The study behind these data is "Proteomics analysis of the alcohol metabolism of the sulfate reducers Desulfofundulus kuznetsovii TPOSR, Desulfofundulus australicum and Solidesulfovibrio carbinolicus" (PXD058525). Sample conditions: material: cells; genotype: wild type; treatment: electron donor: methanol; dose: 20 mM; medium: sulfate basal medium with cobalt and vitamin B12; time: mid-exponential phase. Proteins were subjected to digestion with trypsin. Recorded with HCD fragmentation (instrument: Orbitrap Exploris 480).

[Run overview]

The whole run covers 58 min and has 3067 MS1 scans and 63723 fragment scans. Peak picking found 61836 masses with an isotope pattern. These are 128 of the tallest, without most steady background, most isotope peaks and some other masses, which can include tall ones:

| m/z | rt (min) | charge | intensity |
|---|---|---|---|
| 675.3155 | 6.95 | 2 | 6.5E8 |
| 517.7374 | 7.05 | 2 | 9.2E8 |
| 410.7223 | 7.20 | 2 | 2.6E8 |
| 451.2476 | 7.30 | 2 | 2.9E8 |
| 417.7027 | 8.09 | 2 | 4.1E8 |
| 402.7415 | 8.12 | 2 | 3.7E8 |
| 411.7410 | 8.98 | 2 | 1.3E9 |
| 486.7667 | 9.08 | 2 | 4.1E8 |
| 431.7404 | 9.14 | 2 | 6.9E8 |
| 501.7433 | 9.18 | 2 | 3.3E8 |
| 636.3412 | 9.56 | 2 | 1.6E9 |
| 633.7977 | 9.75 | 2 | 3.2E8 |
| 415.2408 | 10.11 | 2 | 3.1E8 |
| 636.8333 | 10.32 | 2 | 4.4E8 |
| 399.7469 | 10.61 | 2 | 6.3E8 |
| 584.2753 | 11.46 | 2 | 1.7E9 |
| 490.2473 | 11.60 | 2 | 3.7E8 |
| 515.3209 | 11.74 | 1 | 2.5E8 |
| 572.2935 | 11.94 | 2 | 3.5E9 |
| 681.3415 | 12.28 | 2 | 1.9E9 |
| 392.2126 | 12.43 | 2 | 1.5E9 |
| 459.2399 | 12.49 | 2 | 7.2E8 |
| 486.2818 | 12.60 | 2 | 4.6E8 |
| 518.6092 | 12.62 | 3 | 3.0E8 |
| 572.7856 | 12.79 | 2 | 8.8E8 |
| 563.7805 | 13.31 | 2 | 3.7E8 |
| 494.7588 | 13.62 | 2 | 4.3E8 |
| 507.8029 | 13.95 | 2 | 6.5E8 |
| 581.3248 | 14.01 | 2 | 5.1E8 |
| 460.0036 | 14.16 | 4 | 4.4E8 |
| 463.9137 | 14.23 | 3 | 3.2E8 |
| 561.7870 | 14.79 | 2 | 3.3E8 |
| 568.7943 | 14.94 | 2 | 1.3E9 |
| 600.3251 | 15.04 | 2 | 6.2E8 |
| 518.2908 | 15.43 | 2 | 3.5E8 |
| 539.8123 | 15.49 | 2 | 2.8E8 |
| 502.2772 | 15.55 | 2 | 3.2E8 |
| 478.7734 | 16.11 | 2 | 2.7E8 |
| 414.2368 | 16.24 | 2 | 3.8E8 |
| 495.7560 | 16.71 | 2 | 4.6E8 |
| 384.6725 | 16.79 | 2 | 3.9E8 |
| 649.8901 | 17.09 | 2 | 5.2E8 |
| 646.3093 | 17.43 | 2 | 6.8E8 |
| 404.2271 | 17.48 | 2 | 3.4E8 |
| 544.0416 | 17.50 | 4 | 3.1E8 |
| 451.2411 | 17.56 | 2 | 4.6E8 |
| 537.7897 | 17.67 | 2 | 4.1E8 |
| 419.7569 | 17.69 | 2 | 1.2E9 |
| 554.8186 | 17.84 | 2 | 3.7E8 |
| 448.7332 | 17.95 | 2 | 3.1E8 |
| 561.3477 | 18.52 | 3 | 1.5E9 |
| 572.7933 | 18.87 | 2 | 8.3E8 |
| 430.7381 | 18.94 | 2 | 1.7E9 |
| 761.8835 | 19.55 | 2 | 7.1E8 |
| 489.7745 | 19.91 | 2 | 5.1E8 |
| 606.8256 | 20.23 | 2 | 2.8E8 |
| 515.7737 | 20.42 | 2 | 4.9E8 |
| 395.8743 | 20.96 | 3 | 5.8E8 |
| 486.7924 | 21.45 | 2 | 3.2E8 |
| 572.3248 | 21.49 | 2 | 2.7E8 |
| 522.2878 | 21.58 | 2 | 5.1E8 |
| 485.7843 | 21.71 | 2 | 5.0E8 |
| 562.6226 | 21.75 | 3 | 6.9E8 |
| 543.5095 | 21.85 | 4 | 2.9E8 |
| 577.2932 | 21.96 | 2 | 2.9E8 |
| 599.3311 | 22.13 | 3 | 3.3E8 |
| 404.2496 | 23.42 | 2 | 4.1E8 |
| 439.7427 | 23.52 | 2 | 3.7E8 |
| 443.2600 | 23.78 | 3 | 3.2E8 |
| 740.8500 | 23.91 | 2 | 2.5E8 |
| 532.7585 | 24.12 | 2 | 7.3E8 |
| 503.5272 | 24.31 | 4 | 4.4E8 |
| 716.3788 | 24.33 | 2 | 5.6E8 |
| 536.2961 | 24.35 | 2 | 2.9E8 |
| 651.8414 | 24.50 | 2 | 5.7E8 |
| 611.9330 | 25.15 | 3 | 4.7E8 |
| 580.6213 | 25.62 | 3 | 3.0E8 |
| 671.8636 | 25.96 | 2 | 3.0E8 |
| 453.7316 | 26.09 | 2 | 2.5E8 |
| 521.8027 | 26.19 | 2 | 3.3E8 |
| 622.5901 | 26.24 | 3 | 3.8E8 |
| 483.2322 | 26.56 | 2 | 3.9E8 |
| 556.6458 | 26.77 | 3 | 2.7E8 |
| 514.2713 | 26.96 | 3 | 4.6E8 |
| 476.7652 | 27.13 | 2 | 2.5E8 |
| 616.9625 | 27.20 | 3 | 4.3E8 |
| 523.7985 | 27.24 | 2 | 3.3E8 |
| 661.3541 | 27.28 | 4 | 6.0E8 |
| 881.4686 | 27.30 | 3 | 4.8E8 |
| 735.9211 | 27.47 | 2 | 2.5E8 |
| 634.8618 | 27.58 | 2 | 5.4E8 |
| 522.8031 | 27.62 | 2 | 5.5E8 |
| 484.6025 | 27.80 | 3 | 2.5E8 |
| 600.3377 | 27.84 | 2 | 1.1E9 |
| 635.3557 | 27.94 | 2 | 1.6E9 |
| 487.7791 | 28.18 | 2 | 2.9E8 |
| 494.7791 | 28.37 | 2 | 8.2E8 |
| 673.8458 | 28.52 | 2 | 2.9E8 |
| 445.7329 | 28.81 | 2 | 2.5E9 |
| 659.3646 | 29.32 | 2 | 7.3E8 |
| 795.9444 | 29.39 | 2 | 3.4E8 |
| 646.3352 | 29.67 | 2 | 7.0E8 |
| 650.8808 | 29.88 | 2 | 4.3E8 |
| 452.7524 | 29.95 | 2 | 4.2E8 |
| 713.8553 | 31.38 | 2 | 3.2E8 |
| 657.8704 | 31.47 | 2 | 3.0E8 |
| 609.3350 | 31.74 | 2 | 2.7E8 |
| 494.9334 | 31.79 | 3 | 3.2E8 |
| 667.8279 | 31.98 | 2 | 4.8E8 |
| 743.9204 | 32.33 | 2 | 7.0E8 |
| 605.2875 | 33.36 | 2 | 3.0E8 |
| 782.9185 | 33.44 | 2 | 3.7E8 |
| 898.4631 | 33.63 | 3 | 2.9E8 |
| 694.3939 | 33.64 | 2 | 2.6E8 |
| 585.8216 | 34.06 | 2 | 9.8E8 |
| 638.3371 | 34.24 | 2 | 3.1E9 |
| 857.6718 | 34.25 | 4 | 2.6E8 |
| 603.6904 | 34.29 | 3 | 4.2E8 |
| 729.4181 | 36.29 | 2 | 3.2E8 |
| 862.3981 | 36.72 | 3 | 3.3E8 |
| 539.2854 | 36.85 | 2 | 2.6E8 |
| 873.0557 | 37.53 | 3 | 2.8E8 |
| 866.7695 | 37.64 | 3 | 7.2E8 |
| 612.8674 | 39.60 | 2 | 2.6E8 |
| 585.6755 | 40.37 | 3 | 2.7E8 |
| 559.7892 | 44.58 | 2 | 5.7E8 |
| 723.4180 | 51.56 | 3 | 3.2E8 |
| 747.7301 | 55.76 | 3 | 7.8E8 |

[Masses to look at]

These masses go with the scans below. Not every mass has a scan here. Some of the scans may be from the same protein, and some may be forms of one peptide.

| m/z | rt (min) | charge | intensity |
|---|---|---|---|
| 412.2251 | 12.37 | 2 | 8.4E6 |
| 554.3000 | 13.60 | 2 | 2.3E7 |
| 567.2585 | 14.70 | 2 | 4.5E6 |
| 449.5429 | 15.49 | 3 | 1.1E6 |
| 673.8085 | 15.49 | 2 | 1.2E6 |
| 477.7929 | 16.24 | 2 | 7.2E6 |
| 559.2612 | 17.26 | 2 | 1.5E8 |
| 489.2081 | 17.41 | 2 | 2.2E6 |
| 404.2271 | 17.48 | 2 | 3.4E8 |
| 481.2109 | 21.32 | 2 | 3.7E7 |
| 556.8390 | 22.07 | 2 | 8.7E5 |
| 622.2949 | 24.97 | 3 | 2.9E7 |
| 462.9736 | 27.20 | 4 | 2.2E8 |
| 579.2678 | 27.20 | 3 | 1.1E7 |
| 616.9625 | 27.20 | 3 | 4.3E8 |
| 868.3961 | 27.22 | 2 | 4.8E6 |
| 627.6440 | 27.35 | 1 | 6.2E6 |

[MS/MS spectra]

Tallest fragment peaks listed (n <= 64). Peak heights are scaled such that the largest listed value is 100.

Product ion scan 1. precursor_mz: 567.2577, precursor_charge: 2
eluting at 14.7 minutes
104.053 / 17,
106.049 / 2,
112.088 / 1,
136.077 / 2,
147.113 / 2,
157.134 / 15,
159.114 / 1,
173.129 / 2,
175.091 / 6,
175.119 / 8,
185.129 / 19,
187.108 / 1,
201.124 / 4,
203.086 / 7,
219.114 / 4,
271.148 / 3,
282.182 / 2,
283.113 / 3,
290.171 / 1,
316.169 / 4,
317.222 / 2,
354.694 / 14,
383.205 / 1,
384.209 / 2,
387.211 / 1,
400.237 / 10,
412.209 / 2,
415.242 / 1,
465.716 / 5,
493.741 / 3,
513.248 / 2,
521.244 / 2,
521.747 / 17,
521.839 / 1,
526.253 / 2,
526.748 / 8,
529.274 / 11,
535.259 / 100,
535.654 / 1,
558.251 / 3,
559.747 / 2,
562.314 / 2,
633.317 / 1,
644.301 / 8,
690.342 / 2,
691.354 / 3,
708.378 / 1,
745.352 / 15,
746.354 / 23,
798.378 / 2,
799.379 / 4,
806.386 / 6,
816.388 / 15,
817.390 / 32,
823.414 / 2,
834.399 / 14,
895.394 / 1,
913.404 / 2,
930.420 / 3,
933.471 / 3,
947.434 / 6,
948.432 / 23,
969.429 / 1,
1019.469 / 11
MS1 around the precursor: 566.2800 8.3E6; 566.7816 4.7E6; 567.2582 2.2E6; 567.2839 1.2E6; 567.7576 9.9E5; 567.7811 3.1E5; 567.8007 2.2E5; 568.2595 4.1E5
Top candidate: M[Oxidation]YDEFTRR
Conf.: good, 90%
Fragment annotation:
  535.259 prec-CH4SO++
  104.053 immonium M
  354.694 y5++
  175.119 y1
  806.386 y6-NH3
  558.251 prec-H2O++
  493.741 y7++
  691.354 y5-NH3
  283.113 a2
  562.314 y4-NH3
  136.077 immonium Y
  823.414 y6
  412.209 y6++
  415.242 y3-NH3
  290.171 y4++
  895.394 b7-CH4SO
  112.088 immonium R-NH3
  708.378 y5
Another precursor seems to contribute: LAMATDEPQR, charge 2, m/z 566.28; its peaks: b2 185.129, b3 316.169, y4 529.274, y5 644.301, y6 745.352, y7 816.388, y8 947.434

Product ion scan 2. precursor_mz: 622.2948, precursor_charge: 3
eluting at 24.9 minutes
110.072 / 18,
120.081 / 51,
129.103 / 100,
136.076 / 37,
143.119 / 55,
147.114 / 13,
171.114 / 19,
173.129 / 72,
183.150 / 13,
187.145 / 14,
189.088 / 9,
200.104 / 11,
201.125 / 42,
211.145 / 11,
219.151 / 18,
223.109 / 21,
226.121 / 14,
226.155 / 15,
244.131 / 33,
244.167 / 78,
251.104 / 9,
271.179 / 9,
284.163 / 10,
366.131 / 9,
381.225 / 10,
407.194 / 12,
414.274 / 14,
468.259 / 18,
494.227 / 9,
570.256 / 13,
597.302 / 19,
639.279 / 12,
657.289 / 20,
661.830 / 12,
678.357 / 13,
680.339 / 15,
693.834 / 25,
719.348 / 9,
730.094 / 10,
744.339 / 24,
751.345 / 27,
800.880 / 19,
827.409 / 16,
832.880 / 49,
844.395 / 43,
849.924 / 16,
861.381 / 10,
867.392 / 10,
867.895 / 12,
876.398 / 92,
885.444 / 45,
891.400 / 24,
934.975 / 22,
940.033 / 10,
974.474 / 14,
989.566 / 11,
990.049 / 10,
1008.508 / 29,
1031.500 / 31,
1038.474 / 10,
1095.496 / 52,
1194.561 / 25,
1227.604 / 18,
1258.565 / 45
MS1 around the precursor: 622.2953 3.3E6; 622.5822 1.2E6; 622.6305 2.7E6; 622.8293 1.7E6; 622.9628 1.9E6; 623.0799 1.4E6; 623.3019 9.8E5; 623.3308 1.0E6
Top candidate: ISYDKYGFFM[Oxidation]ESHPK
Conf.: firm, 99%
Fragment annotation:
  129.103 y1-H2O
  876.398 y14++
  244.167 y2
  173.129 a2
  1095.496 y9
  120.081 immonium F
  832.880 y13++
  1258.565 y10
  844.395 y14-CH4SO++
  201.125 b2
  136.076 immonium Y
  244.131 internal DK
  1031.500 y9-CH4SO
  751.345 y12++
  693.834 y11++
  1194.561 y10-CH4SO
  891.400 y7
  744.339 y6
  223.109 internal SY-CO
  597.302 y5
  800.880 y13-CH4SO++
  468.259 y4
  110.072 immonium H
  827.409 b7
  680.339 y6-CH4SO
  226.155 y2-H2O
  226.121 y4-NH3++
  974.474 b8
  570.256 internal YDKY
  147.114 y1
  867.895 y14-H2O++ isotope
  661.830 y11-CH4SO++
  407.194 internal YDK
  381.225 y3
  1038.474 y8
  867.392 y14-H2O++
  251.104 internal SY
  366.131 internal SYD
  719.348 y12-CH4SO++
  494.227 internal SYDK

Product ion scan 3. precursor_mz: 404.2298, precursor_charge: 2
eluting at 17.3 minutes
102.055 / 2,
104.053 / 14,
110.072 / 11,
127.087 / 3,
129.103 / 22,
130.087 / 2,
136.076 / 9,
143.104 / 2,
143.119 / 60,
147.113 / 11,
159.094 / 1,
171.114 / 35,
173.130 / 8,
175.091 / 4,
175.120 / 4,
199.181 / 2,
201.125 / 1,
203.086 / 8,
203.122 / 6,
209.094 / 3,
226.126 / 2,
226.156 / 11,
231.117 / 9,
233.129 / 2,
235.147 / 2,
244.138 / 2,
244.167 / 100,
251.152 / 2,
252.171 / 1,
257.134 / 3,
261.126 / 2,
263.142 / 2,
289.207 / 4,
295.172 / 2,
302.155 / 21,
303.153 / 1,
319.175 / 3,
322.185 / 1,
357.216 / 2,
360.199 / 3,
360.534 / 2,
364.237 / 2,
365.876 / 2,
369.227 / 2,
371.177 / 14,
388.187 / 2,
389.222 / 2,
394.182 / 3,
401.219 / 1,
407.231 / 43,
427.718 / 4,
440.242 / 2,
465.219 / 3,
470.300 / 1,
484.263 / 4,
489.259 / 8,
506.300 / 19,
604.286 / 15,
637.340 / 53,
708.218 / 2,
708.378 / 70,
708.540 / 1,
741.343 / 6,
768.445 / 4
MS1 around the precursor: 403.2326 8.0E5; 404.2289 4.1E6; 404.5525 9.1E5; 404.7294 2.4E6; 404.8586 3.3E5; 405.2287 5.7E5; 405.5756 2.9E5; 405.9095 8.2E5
Top candidate: VAMVYPK
Conf.: firm, 99%
Fragment annotation:
  244.167 y2
  708.378 y6
  143.119 a2
  637.340 y5
  407.231 y3
  171.114 b2
  129.103 y1-H2O
  302.155 b3
  506.300 y4
  104.053 immonium M
  147.113 y1
  226.156 y2-H2O
  231.117 internal MV
  136.076 immonium Y
  203.086 internal AM
  203.122 internal MV-CO
  175.091 internal AM-CO
  394.182 internal MVY
  465.219 internal AMVY
  319.175 y5++
  130.087 y1-NH3
  261.126 internal YP
  389.222 y3-H2O
  263.142 internal VY
  235.147 internal VY-CO
  233.129 internal YP-CO

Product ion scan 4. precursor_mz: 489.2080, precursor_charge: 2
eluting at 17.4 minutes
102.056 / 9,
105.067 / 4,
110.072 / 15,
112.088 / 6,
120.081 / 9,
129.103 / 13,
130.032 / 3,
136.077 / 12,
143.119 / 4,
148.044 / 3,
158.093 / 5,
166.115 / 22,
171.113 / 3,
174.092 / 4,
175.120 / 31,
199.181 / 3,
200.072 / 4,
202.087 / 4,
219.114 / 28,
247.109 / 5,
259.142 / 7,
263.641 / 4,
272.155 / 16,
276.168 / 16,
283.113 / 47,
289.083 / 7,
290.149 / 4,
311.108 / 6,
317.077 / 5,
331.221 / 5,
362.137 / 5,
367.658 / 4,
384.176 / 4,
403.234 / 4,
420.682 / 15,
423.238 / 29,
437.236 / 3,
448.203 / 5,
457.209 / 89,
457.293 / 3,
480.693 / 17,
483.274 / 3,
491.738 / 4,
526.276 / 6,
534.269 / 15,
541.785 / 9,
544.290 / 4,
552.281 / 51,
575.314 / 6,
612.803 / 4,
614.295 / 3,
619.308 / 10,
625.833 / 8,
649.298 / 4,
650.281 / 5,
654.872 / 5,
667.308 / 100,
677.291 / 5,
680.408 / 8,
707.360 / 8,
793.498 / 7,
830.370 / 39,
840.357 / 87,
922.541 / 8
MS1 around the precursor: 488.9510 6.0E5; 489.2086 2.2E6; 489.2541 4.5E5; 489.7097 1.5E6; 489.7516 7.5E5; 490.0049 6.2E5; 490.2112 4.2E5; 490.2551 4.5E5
Compared with scan 1, the neutral mass is about 156.10 Da lighter. Shared peaks include that scan's y1. Moved by the same mass: that scan's y5 to 552.281 (y4 here), y6 to 667.308 (y5 here).
Top candidate: M[Oxidation]YDEFTR
Conf.: firm, 99%
Fragment annotation:
  667.308 y5
  457.209 prec-CH4SO++
  552.281 y4
  283.113 a2
  830.370 y6
  175.120 y1
  423.238 y3
  480.693 prec-NH3++
  276.168 y2
  534.269 y4-H2O
  136.077 immonium Y
  102.056 immonium E
  120.081 immonium F
  259.142 y2-NH3
  112.088 immonium R-NH3
  311.108 b2
  362.137 b3-CH4SO
  247.109 b2-CH4SO
  158.093 y1-NH3
  650.281 y5-NH3
  649.298 y5-H2O

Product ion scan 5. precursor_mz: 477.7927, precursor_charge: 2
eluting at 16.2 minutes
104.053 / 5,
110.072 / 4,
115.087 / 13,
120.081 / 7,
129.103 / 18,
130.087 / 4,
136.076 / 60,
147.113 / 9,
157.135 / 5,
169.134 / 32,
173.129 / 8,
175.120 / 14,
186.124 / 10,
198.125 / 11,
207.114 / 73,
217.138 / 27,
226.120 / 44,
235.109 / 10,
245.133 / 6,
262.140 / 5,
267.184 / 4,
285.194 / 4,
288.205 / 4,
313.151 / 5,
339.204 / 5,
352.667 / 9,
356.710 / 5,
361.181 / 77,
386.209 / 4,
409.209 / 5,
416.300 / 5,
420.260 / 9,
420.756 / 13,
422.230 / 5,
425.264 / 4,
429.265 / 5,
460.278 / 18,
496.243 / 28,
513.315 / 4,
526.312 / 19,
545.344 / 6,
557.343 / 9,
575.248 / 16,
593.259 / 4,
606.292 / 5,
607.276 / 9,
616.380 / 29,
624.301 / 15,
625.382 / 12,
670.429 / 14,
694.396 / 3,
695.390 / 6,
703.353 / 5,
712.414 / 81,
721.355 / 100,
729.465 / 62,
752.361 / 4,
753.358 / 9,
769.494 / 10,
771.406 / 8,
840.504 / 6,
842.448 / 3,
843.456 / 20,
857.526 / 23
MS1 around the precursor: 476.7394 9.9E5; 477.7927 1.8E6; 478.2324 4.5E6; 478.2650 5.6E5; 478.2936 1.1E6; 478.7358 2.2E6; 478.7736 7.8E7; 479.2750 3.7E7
Top candidate: PQLAEKLR
Conf.: firm, 99%
Fragment annotation:
  729.465 y6
  226.120 b2
  616.380 y5
  857.526 y7
  175.120 y1
  420.756 y7-NH3++
  198.125 a2
  420.260 y7-H2O++
  545.344 y4
  840.504 y7-NH3
  339.204 b3
  429.265 y7++
  416.300 y3
  288.205 y2

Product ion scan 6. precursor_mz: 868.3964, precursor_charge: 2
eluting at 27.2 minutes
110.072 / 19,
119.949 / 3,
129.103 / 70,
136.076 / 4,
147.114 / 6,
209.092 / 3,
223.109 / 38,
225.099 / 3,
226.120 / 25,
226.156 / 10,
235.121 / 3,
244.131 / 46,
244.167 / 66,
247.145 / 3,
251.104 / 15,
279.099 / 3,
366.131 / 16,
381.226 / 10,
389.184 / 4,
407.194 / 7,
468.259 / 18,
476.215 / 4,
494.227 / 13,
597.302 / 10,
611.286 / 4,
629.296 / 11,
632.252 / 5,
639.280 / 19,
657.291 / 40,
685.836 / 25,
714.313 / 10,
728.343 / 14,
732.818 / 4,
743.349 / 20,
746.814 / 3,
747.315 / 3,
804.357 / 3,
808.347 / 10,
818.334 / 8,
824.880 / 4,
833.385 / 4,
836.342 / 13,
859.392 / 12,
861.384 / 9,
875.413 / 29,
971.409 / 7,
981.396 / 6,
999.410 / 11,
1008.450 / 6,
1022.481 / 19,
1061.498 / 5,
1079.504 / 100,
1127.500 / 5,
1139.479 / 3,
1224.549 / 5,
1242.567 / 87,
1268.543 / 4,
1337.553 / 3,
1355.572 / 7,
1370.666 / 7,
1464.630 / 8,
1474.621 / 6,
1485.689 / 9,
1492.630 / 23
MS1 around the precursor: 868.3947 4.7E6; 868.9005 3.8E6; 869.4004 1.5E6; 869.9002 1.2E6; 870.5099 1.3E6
Compared with scan 2, this peptide measures about 129.08 Da lighter. The peaks in common include scan 2's y1, y2, y3, y4 and y5.
Top candidate: SYDKYGFFMESHPK
Conf.: firm, 99%
Fragment annotation:
  1079.504 y9
  1242.567 y10
  129.103 y1-H2O
  244.167 y2
  244.131 internal DK
  657.291 b5
  223.109 a2
  875.413 y7
  685.836 y11++
  1492.630 b12
  743.349 y12++
  639.280 b5-H2O
  1022.481 y8
  110.072 immonium H
  468.259 y4
  366.131 b3
  251.104 b2
  728.343 y6
  494.227 b4
  859.392 prec-H2O++
  629.296 a5
  226.156 y2-H2O
  714.313 b6
  597.302 y5
  381.226 y3
  861.384 b7
  1485.689 y12
  1464.630 a12
  407.194 internal YDK
  1355.572 b11
  1370.666 y11
  147.114 y1
  1474.621 b12-H2O
  1008.450 b8
  1224.549 y10-H2O
  1061.498 y9-H2O
  136.076 immonium Y
  824.880 y13++
  1268.543 b10
  833.385 a7
  476.215 b4-H2O
  225.099 internal SH
  747.315 b12++ isotope
  746.814 b12++
  279.099 internal YD
  235.121 internal HP
  1337.553 b11-H2O

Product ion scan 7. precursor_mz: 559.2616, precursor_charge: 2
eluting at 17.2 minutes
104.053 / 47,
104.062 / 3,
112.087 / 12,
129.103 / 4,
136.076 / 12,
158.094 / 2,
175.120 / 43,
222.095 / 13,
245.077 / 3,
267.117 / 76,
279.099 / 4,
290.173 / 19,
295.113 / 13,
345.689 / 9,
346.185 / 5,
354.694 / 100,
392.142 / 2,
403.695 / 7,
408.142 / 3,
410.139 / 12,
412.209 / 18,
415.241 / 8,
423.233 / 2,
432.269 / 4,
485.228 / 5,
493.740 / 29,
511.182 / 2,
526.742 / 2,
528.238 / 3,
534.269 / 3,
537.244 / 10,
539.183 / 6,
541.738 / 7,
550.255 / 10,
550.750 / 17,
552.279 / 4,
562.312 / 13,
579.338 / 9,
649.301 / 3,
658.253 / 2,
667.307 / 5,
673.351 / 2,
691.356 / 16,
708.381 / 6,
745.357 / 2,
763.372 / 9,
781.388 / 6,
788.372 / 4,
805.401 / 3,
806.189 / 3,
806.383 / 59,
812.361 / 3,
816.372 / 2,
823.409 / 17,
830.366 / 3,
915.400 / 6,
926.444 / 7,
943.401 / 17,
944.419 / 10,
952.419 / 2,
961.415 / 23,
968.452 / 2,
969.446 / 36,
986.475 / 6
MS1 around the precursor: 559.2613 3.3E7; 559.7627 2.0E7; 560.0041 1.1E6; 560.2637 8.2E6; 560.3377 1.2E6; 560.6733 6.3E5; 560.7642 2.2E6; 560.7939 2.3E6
Compared with scan 1, this peptide measures about 15.99 Da lighter. The peaks in common include that scan's y1, y4++, y5, y5++, y6, y6++ and y7++.
Top candidate: MYDEFTRR
Conf.: firm, 99%
Fragment annotation:
  354.694 y5++
  267.117 a2
  806.383 y6-NH3
  104.053 immonium M
  175.120 y1
  969.446 y7-NH3
  493.740 y7++
  290.173 y4++
  412.209 y6++
  550.750 prec-NH3++
  823.409 y6
  943.401 b7
  691.356 y5-NH3
  295.113 b2
  562.312 y4-NH3
  112.087 immonium R-NH3
  410.139 b3
  136.076 immonium Y
  550.255 prec-H2O++
  579.338 y4
  345.689 y5-H2O++
  415.241 y3-NH3
  403.695 y6-NH3++
  539.183 b4
  708.381 y5
  986.475 y7
  485.228 y7-NH3++
  346.185 y5-NH3++
  279.099 internal YD
  432.269 y3
  805.401 y6-H2O
  534.269 internal EFTR
  245.077 internal DE
  408.142 internal YDE
  158.094 y1-NH3

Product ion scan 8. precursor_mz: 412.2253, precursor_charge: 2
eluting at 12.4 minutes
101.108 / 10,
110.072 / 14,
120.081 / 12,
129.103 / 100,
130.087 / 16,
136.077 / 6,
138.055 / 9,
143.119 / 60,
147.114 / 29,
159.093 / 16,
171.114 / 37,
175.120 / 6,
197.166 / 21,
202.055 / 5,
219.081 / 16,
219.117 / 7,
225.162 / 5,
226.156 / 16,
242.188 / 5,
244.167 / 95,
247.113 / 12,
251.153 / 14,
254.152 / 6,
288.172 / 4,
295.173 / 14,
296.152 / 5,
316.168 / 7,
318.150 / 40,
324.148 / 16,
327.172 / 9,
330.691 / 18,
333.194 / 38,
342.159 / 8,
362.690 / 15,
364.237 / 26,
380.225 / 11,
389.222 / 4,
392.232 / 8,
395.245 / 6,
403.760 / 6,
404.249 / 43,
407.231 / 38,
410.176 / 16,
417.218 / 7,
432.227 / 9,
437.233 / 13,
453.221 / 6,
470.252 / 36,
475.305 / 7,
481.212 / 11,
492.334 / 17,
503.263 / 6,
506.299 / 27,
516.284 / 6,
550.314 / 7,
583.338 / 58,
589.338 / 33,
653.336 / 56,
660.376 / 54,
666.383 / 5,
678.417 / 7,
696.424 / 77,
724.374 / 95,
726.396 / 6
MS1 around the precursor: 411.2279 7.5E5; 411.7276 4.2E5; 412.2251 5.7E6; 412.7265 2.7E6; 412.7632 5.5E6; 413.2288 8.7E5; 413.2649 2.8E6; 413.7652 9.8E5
Relative to scan 3, this peptide measures about 15.99 Da heavier. Shared peaks include scan 3's b2, y1, y2, y3 and y4. Moved by the same mass, divided by the ion's charge: that scan's b3 to 318.150, y5 to 653.336, y5++ to 327.172, y6 to 724.374.
Top candidate: VAM[Oxidation]VYPK
Conf.: firm, 99%
Fragment annotation:
  129.103 y1-H2O
  244.167 y2
  724.374 y6
  143.119 a2
  653.336 y5
  660.376 y6-CH4SO
  318.150 b3
  407.231 y3
  171.114 b2
  589.338 y5-CH4SO
  147.114 y1
  506.299 y4
  330.691 y6-CH4SO++
  130.087 y1-NH3
  226.156 y2-H2O
  410.176 internal M[Oxidation]VY
  362.690 y6++
  295.173 y5-CH4SO++
  481.212 internal AM[Oxidation]VY
  380.225 prec-CH4SO++
  101.108 immonium K
  327.172 y5++
  417.218 b4
  136.077 immonium Y
  254.152 b3-CH4SO
  516.284 b5-CH4SO
  389.222 y3-H2O

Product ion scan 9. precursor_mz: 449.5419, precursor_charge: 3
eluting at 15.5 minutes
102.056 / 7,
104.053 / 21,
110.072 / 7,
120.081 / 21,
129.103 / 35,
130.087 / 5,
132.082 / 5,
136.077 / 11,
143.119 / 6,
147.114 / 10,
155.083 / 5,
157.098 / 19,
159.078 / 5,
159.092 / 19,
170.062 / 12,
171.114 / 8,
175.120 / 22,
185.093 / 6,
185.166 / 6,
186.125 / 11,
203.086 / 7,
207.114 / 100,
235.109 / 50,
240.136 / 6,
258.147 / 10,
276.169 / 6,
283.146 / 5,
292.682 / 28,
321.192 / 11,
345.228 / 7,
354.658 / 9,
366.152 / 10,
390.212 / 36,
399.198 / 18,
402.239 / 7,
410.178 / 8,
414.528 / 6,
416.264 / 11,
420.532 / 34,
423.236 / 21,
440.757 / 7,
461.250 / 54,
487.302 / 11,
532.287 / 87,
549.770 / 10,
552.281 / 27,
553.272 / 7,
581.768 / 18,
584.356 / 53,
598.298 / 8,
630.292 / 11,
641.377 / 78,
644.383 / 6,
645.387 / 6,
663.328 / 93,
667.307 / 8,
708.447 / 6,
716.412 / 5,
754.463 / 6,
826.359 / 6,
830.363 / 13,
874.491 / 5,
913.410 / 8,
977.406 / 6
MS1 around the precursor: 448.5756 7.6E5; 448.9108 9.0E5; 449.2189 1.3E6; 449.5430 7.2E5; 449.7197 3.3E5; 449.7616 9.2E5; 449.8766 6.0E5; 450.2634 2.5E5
Relative to scan 4, the neutral mass is about 369.20 Da heavier. Recurring here: that scan's y1, y2, y3, y4, y5 and y6.
Top candidate: SPGKM[Oxidation]YDEFTR
Conf.: firm, 99%
Fragment annotation:
  420.532 y10+++
  552.281 y4
  175.120 y1
  423.236 y3
  104.053 immonium M
  120.081 immonium F
  157.098 a2
  581.768 y9++
  830.363 y6
  630.292 y10++
  136.077 immonium Y
  549.770 y9-CH4SO++
  667.307 y5
  598.298 y10-CH4SO++
  913.410 y7-CH4SO
  102.056 immonium E
  185.093 b2
  276.169 y2
  977.406 y7
Another precursor seems to contribute: SGLGPAAVAR, charge 2, m/z 449.76; its peaks: b3 258.147, y3 345.228, y4 416.264, y5 487.302, y6 584.356, y7 641.377, y8 754.463

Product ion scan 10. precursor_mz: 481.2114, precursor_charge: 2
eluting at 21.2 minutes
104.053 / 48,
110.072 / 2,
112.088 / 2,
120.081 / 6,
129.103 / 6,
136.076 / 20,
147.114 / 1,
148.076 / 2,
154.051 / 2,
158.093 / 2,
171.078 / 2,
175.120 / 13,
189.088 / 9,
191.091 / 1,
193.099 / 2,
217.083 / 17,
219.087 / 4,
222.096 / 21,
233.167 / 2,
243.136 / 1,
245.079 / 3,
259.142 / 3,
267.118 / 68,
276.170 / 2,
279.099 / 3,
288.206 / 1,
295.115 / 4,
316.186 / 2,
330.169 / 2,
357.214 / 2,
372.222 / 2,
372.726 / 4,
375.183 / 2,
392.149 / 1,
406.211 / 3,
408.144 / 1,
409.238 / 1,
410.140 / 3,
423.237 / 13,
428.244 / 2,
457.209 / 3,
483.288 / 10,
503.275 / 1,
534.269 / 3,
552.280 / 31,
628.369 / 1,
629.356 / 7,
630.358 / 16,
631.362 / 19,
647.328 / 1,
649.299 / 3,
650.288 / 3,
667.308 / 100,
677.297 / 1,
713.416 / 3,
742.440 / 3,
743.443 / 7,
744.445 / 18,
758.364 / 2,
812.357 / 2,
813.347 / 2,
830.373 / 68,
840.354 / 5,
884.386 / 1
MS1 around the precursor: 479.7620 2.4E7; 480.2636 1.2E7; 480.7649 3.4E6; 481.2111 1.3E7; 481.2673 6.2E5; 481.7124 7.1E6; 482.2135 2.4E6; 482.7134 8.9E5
Against scan 4, this peptide measures about 15.99 Da lighter. Recurring here: scan 4's y1, y2, y3, y4, y5 and y6. Shifted by that mass: scan 4's b2 to 295.115.
Top candidate: MYDEFTR
Conf.: firm, 99%
Fragment annotation:
  667.308 y5
  830.373 y6
  267.118 a2
  104.053 immonium M
  552.280 y4
  136.076 immonium Y
  217.083 internal DE-CO
  423.237 y3
  175.120 y1
  120.081 immonium F
  295.115 b2
  649.299 y5-H2O
  259.142 y2-NH3
  406.211 y3-NH3
  534.269 y4-H2O
  245.079 internal DE
  279.099 internal YD
  410.140 b3
  276.170 y2
  812.357 y6-H2O
  158.093 y1-NH3
  813.347 y6-NH3
  112.088 immonium R-NH3
  408.144 internal YDE
  392.149 internal DEF

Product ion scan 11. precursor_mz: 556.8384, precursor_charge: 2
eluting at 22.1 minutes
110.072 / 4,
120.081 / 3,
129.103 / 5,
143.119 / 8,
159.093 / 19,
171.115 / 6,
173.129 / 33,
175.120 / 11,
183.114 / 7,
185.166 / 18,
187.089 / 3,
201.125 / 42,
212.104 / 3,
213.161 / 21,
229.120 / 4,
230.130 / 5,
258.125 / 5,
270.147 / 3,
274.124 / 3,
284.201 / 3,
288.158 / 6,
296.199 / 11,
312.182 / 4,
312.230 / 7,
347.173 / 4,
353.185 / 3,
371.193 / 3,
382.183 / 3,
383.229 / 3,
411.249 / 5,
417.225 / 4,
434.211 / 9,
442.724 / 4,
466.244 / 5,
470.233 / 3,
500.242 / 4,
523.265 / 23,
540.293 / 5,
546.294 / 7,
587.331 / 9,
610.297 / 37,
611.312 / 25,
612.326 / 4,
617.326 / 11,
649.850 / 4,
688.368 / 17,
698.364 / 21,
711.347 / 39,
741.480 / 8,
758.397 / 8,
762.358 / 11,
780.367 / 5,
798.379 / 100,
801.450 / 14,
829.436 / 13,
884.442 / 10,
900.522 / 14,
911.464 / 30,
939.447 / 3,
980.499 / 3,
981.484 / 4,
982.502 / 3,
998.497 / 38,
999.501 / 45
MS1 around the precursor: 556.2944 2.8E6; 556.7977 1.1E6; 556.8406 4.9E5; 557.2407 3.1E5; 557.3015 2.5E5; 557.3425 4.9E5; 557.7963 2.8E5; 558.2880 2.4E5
Top candidate: LVVLAAGAEAAK
Conf.: fair, 75%
Competing matches: something unlisted - speculative, 25%
Fragment annotation:
  201.125 y2-NH3
  213.161 b2
  185.166 a2
  688.368 y8
  900.522 y10
  801.450 y9
  617.326 y7
  312.230 b3
  546.294 y6
  129.103 y1-H2O

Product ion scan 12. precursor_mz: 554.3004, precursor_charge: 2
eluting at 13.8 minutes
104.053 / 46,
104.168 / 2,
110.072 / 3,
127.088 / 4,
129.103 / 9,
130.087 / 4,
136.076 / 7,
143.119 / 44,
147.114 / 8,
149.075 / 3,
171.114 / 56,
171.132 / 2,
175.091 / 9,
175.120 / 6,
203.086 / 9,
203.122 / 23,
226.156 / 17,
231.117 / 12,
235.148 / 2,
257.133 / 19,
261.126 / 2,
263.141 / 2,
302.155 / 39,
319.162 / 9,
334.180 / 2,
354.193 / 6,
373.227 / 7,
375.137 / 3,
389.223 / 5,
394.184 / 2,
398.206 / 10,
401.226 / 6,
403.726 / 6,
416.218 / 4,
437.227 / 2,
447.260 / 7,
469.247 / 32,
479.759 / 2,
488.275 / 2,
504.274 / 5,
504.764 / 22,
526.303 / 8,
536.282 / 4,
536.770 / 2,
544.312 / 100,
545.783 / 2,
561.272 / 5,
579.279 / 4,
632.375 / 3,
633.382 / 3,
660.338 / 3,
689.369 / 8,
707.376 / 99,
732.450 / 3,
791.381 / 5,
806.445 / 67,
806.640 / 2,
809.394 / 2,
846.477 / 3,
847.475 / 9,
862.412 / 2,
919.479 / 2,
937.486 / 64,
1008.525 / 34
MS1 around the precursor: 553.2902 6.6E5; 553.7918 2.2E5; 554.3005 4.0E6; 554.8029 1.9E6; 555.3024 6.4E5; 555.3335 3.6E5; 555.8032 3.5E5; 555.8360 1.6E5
Against scan 3, this peptide measures about 300.14 Da heavier. Recurring here: that scan's b2, b3 and y1. Moved by the same mass, divided by the ion's charge: scan 3's y2 to 544.312 (y5 here), y3 to 707.376 (y6 here), y4 to 806.445 (y7 here), y5 to 937.486 (y8 here), y5++ to 469.247 (y8++ here).
Top candidate: VAMVYPKGDK
Conf.: firm, 99%
Fragment annotation:
  544.312 y5
  707.376 y6
  806.445 y7
  937.486 y8
  171.114 b2
  104.053 immonium M
  143.119 a2
  302.155 b3
  1008.525 y9
  469.247 y8++
  203.122 internal MV-CO
  504.764 y9++
  226.156 internal PK
  231.117 internal MV
  398.206 internal PKGD
  175.091 internal AM-CO
  319.162 y3
  203.086 internal AM
  129.103 y1-H2O
  526.303 y5-H2O
  689.369 y6-H2O
  147.114 y1
  447.260 y4
  373.227 a4
  136.076 immonium Y
  354.193 y6++
  401.226 b4
  403.726 y7++
  389.223 internal YPK
  130.087 y1-NH3
  545.783 prec-NH3++
  263.141 internal VY
  261.126 internal YP
  394.184 internal MVY
  919.479 y8-H2O

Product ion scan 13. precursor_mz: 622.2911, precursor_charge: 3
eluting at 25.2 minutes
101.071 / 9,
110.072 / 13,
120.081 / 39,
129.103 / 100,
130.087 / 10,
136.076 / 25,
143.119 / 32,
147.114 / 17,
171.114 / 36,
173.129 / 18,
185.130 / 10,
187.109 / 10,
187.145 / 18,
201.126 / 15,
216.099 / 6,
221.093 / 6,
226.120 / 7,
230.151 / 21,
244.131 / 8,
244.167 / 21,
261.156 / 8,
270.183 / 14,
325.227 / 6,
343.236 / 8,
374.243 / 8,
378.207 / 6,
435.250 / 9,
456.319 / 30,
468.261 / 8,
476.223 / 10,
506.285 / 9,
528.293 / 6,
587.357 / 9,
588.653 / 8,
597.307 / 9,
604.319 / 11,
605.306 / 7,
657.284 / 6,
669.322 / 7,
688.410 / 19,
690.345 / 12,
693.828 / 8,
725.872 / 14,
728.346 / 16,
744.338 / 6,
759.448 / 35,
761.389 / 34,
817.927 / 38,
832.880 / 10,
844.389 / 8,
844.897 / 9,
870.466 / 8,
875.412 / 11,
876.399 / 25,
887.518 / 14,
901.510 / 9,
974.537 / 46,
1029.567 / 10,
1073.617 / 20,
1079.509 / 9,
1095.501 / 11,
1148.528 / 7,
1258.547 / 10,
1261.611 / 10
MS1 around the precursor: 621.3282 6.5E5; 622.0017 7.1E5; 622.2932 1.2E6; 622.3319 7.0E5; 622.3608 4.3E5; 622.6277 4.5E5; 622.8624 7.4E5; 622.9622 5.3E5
The same precursor as scan 2 and at about the same time. The peaks in common include that scan's y4, y5, y6, y9, y10, y11++, y13++ and y14++.
Top candidate: ISYDKYGFFM[Oxidation]ESHPK
Conf.: firm, 99%
Fragment annotation:
  129.103 y1-H2O
  120.081 immonium F
  876.399 y14++
  136.076 immonium Y
  244.167 y2
  173.129 a2
  147.114 y1
  201.126 b2
  110.072 immonium H
  1095.501 y9
  130.087 y1-NH3
  832.880 y13++
  1258.547 y10
  597.307 y5
  468.261 y4
  693.828 y11++
  226.120 y4-NH3++
  744.338 y6
Another precursor seems to contribute: AVVSQATMPVLK, charge 2, m/z 622.36; its peaks: b2 171.114, b3 270.183, y4 456.319, y6 688.410, y7 759.448, y9 974.537, y10 1073.617

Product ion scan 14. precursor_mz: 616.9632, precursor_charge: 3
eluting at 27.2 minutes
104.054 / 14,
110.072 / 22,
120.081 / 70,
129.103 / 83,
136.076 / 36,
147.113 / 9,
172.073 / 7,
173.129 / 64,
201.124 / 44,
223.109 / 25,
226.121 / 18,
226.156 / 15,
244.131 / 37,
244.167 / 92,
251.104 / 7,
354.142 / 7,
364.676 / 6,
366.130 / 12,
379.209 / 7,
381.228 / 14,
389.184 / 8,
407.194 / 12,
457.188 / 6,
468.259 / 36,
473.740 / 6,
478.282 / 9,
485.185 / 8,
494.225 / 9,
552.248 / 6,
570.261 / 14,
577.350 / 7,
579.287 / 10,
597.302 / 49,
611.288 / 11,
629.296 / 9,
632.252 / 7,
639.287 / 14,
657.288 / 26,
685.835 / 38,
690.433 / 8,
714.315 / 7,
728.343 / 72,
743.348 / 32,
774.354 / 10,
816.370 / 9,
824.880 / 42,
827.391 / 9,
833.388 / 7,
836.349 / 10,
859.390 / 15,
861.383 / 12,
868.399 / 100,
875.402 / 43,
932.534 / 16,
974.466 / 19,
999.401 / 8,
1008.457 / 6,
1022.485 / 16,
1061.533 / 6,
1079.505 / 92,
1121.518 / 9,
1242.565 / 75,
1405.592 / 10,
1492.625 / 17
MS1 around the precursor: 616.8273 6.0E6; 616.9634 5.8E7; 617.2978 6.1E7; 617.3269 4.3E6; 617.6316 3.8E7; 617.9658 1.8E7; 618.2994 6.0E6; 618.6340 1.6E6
Relative to scan 13, the neutral mass is about 15.98 Da lighter. The peaks in common include scan 13's b2, y1, y2, y4 and y5. Moved by the same mass, divided by the ion's charge: that scan's y6 to 728.343, y9 to 1079.505, y10 to 1242.565, y11++ to 685.835, y13++ to 824.880.
Top candidate: ISYDKYGFFMESHPK
Conf.: firm, 99%
Fragment annotation:
  868.399 y14++
  244.167 y2
  1079.505 y9
  129.103 y1-H2O
  1242.565 y10
  728.343 y6
  120.081 immonium F
  173.129 a2
  597.302 y5
  201.124 b2
  824.880 y13++
  685.835 y11++
  244.131 internal DK
  468.259 y4
  136.076 immonium Y
  743.348 y12++
  223.109 internal SY-CO
  110.072 immonium H
  974.466 b8
  226.121 y4-NH3++
  1022.485 y8
  859.390 y14-H2O++
  226.156 y2-H2O
  570.261 internal YDKY
  381.228 y3
  104.054 immonium M
  366.130 internal SYD
  407.194 internal YDK
  611.288 prec-NH3+++
  579.287 y5-H2O
  494.225 internal SYDK
  827.391 b7
  147.113 y1
  816.370 y13-NH3++
  485.185 internal MESH
  251.104 internal SY
  354.142 internal ESH
  364.676 y6++
Another precursor seems to contribute: GNEGGGALVVGFR, charge 2, m/z 616.83; its peaks: b2 172.073, y3 379.209, y4 478.282, y5 577.350, y6 690.433, y10 932.534

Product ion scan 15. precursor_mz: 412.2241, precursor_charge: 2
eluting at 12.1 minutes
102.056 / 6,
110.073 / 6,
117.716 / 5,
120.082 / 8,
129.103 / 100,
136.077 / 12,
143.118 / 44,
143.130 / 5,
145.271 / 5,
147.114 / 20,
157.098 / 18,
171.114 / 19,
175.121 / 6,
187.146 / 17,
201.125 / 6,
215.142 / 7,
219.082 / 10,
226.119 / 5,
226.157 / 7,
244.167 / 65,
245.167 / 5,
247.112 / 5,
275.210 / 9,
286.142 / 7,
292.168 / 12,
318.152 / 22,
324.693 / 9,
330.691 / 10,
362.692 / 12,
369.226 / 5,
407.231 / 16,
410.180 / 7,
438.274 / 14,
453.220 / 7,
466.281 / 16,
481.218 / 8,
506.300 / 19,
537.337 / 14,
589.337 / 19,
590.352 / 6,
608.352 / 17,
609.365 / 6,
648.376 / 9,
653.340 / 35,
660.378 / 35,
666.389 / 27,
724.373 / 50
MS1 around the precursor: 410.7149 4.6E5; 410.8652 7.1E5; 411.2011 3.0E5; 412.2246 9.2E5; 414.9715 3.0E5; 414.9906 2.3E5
The same precursor as scan 8 and at about the same time. The peaks in common include that scan's b3, y1, y2, y3, y4, y5, y6 and y6++.
Top candidate: VAM[Oxidation]VYPK
Conf.: firm, 99%
Fragment annotation:
  129.103 y1-H2O
  244.167 y2
  724.373 y6
  143.118 a2
  660.378 y6-CH4SO
  653.340 y5
  318.152 b3
  147.114 y1
  171.114 b2
  589.337 y5-CH4SO
  506.300 y4
  407.231 y3
  362.692 y6++
  136.077 immonium Y
  330.691 y6-CH4SO++
  219.082 internal AM[Oxidation]
  481.218 internal AM[Oxidation]VY
  226.157 y2-H2O
  410.180 internal M[Oxidation]VY
  247.112 internal M[Oxidation]V

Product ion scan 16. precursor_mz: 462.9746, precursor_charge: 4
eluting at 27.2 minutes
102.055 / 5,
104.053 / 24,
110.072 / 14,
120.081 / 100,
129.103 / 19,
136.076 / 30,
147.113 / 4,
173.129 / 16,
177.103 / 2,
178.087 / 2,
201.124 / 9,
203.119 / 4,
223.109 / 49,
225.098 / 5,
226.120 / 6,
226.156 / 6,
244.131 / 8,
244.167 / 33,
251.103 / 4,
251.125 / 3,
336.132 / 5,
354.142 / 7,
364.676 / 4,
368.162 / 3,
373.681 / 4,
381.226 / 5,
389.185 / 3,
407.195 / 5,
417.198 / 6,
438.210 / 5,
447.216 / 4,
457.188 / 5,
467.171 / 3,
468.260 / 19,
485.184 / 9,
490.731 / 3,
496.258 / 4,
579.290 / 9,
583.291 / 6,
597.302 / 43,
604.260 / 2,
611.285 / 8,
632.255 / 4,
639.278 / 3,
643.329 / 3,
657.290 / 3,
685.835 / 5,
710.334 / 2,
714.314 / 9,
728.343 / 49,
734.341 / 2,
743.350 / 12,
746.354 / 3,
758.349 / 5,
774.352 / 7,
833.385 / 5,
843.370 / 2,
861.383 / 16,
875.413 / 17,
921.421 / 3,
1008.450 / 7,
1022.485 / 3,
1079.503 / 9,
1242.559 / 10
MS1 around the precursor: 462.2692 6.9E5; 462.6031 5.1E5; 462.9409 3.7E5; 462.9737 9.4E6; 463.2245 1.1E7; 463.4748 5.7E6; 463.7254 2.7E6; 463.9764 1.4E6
Same neutral mass as scan 14, in a different charge state and at about the same time. The peaks in common include scan 14's y5, y6, y6++, y8, y9, y10, y11++ and y12++.
Top candidate: ISYDKYGFFMESHPK
Conf.: firm, 99%
Fragment annotation:
  120.081 immonium F
  223.109 internal SY-CO
  728.343 y6
  597.302 y5
  244.167 y2
  136.076 immonium Y
  104.053 immonium M
  468.260 y4
  129.103 y1-H2O
  875.413 y7
  173.129 a2
  110.072 immonium H
  743.350 y12++
  1242.559 y10
  1079.503 y9
  201.124 b2
  579.290 y5-H2O
  485.184 internal MESH
  244.131 internal DK
  354.142 internal ESH
  226.120 y4-NH3++
  226.156 y2-H2O
  336.132 internal ESH-H2O
  685.835 y11++
  381.226 y3
  407.195 internal YDK
  438.210 y7++
  225.098 internal SH
  102.055 immonium E
  364.676 y6++
  251.103 internal SY
  147.113 y1
  496.258 internal KYGF
  368.162 internal YGF
  1022.485 y8
  843.370 b14-NH3++
  710.334 y6-H2O
  734.341 y12-H2O++

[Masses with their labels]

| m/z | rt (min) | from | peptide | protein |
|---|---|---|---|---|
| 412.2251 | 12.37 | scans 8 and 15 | VAM[Oxidation]VYPK | Disulfide reductase (A0A4P6HJ47) |
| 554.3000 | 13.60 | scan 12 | VAMVYPKGDK | Disulfide reductase (A0A4P6HJ47) |
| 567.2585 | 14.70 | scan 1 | M[Oxidation]YDEFTRR | Disulfide reductase (A0A4P6HJ47) |
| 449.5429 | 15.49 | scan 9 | SPGKM[Oxidation]YDEFTR | Disulfide reductase (A0A4P6HJ47) |
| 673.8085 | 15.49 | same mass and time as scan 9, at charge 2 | SPGKM[Oxidation]YDEFTR | Disulfide reductase (A0A4P6HJ47) |
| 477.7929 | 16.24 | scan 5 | PQLAEKLR | Disulfide reductase (A0A4P6HJ47) |
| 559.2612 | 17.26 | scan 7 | MYDEFTRR | Disulfide reductase (A0A4P6HJ47) |
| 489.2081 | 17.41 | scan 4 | M[Oxidation]YDEFTR | Disulfide reductase (A0A4P6HJ47) |
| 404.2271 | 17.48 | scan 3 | VAMVYPK | Disulfide reductase (A0A4P6HJ47) |
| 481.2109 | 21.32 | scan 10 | MYDEFTR | Disulfide reductase (A0A4P6HJ47) |
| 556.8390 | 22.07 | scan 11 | LVVLAAGAEAAK (uncertain) | Disulfide reductase (A0A4P6HJ47), if the peptide is right |
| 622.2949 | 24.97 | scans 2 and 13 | ISYDKYGFFM[Oxidation]ESHPK | Disulfide reductase (A0A4P6HJ47) |
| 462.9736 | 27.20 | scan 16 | ISYDKYGFFMESHPK | Disulfide reductase (A0A4P6HJ47) |
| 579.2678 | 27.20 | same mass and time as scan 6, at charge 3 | SYDKYGFFMESHPK | Disulfide reductase (A0A4P6HJ47) |
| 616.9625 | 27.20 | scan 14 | ISYDKYGFFMESHPK | Disulfide reductase (A0A4P6HJ47) |
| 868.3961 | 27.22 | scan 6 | SYDKYGFFMESHPK | Disulfide reductase (A0A4P6HJ47) |
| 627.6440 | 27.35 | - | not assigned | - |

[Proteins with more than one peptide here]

- Scans 1, 2, 3, 4, 5, 6, 7, 8, 9, 10, 12, 13, 14, 15 and 16: 8 peptides of Disulfide reductase (C3Y92_00565, A0A4P6HJ47, Solidesulfovibrio carbinolicus). These scans cover residues 434-445, 459-468 and 502-524 of its 652 residues. Scan 11 may belong here too.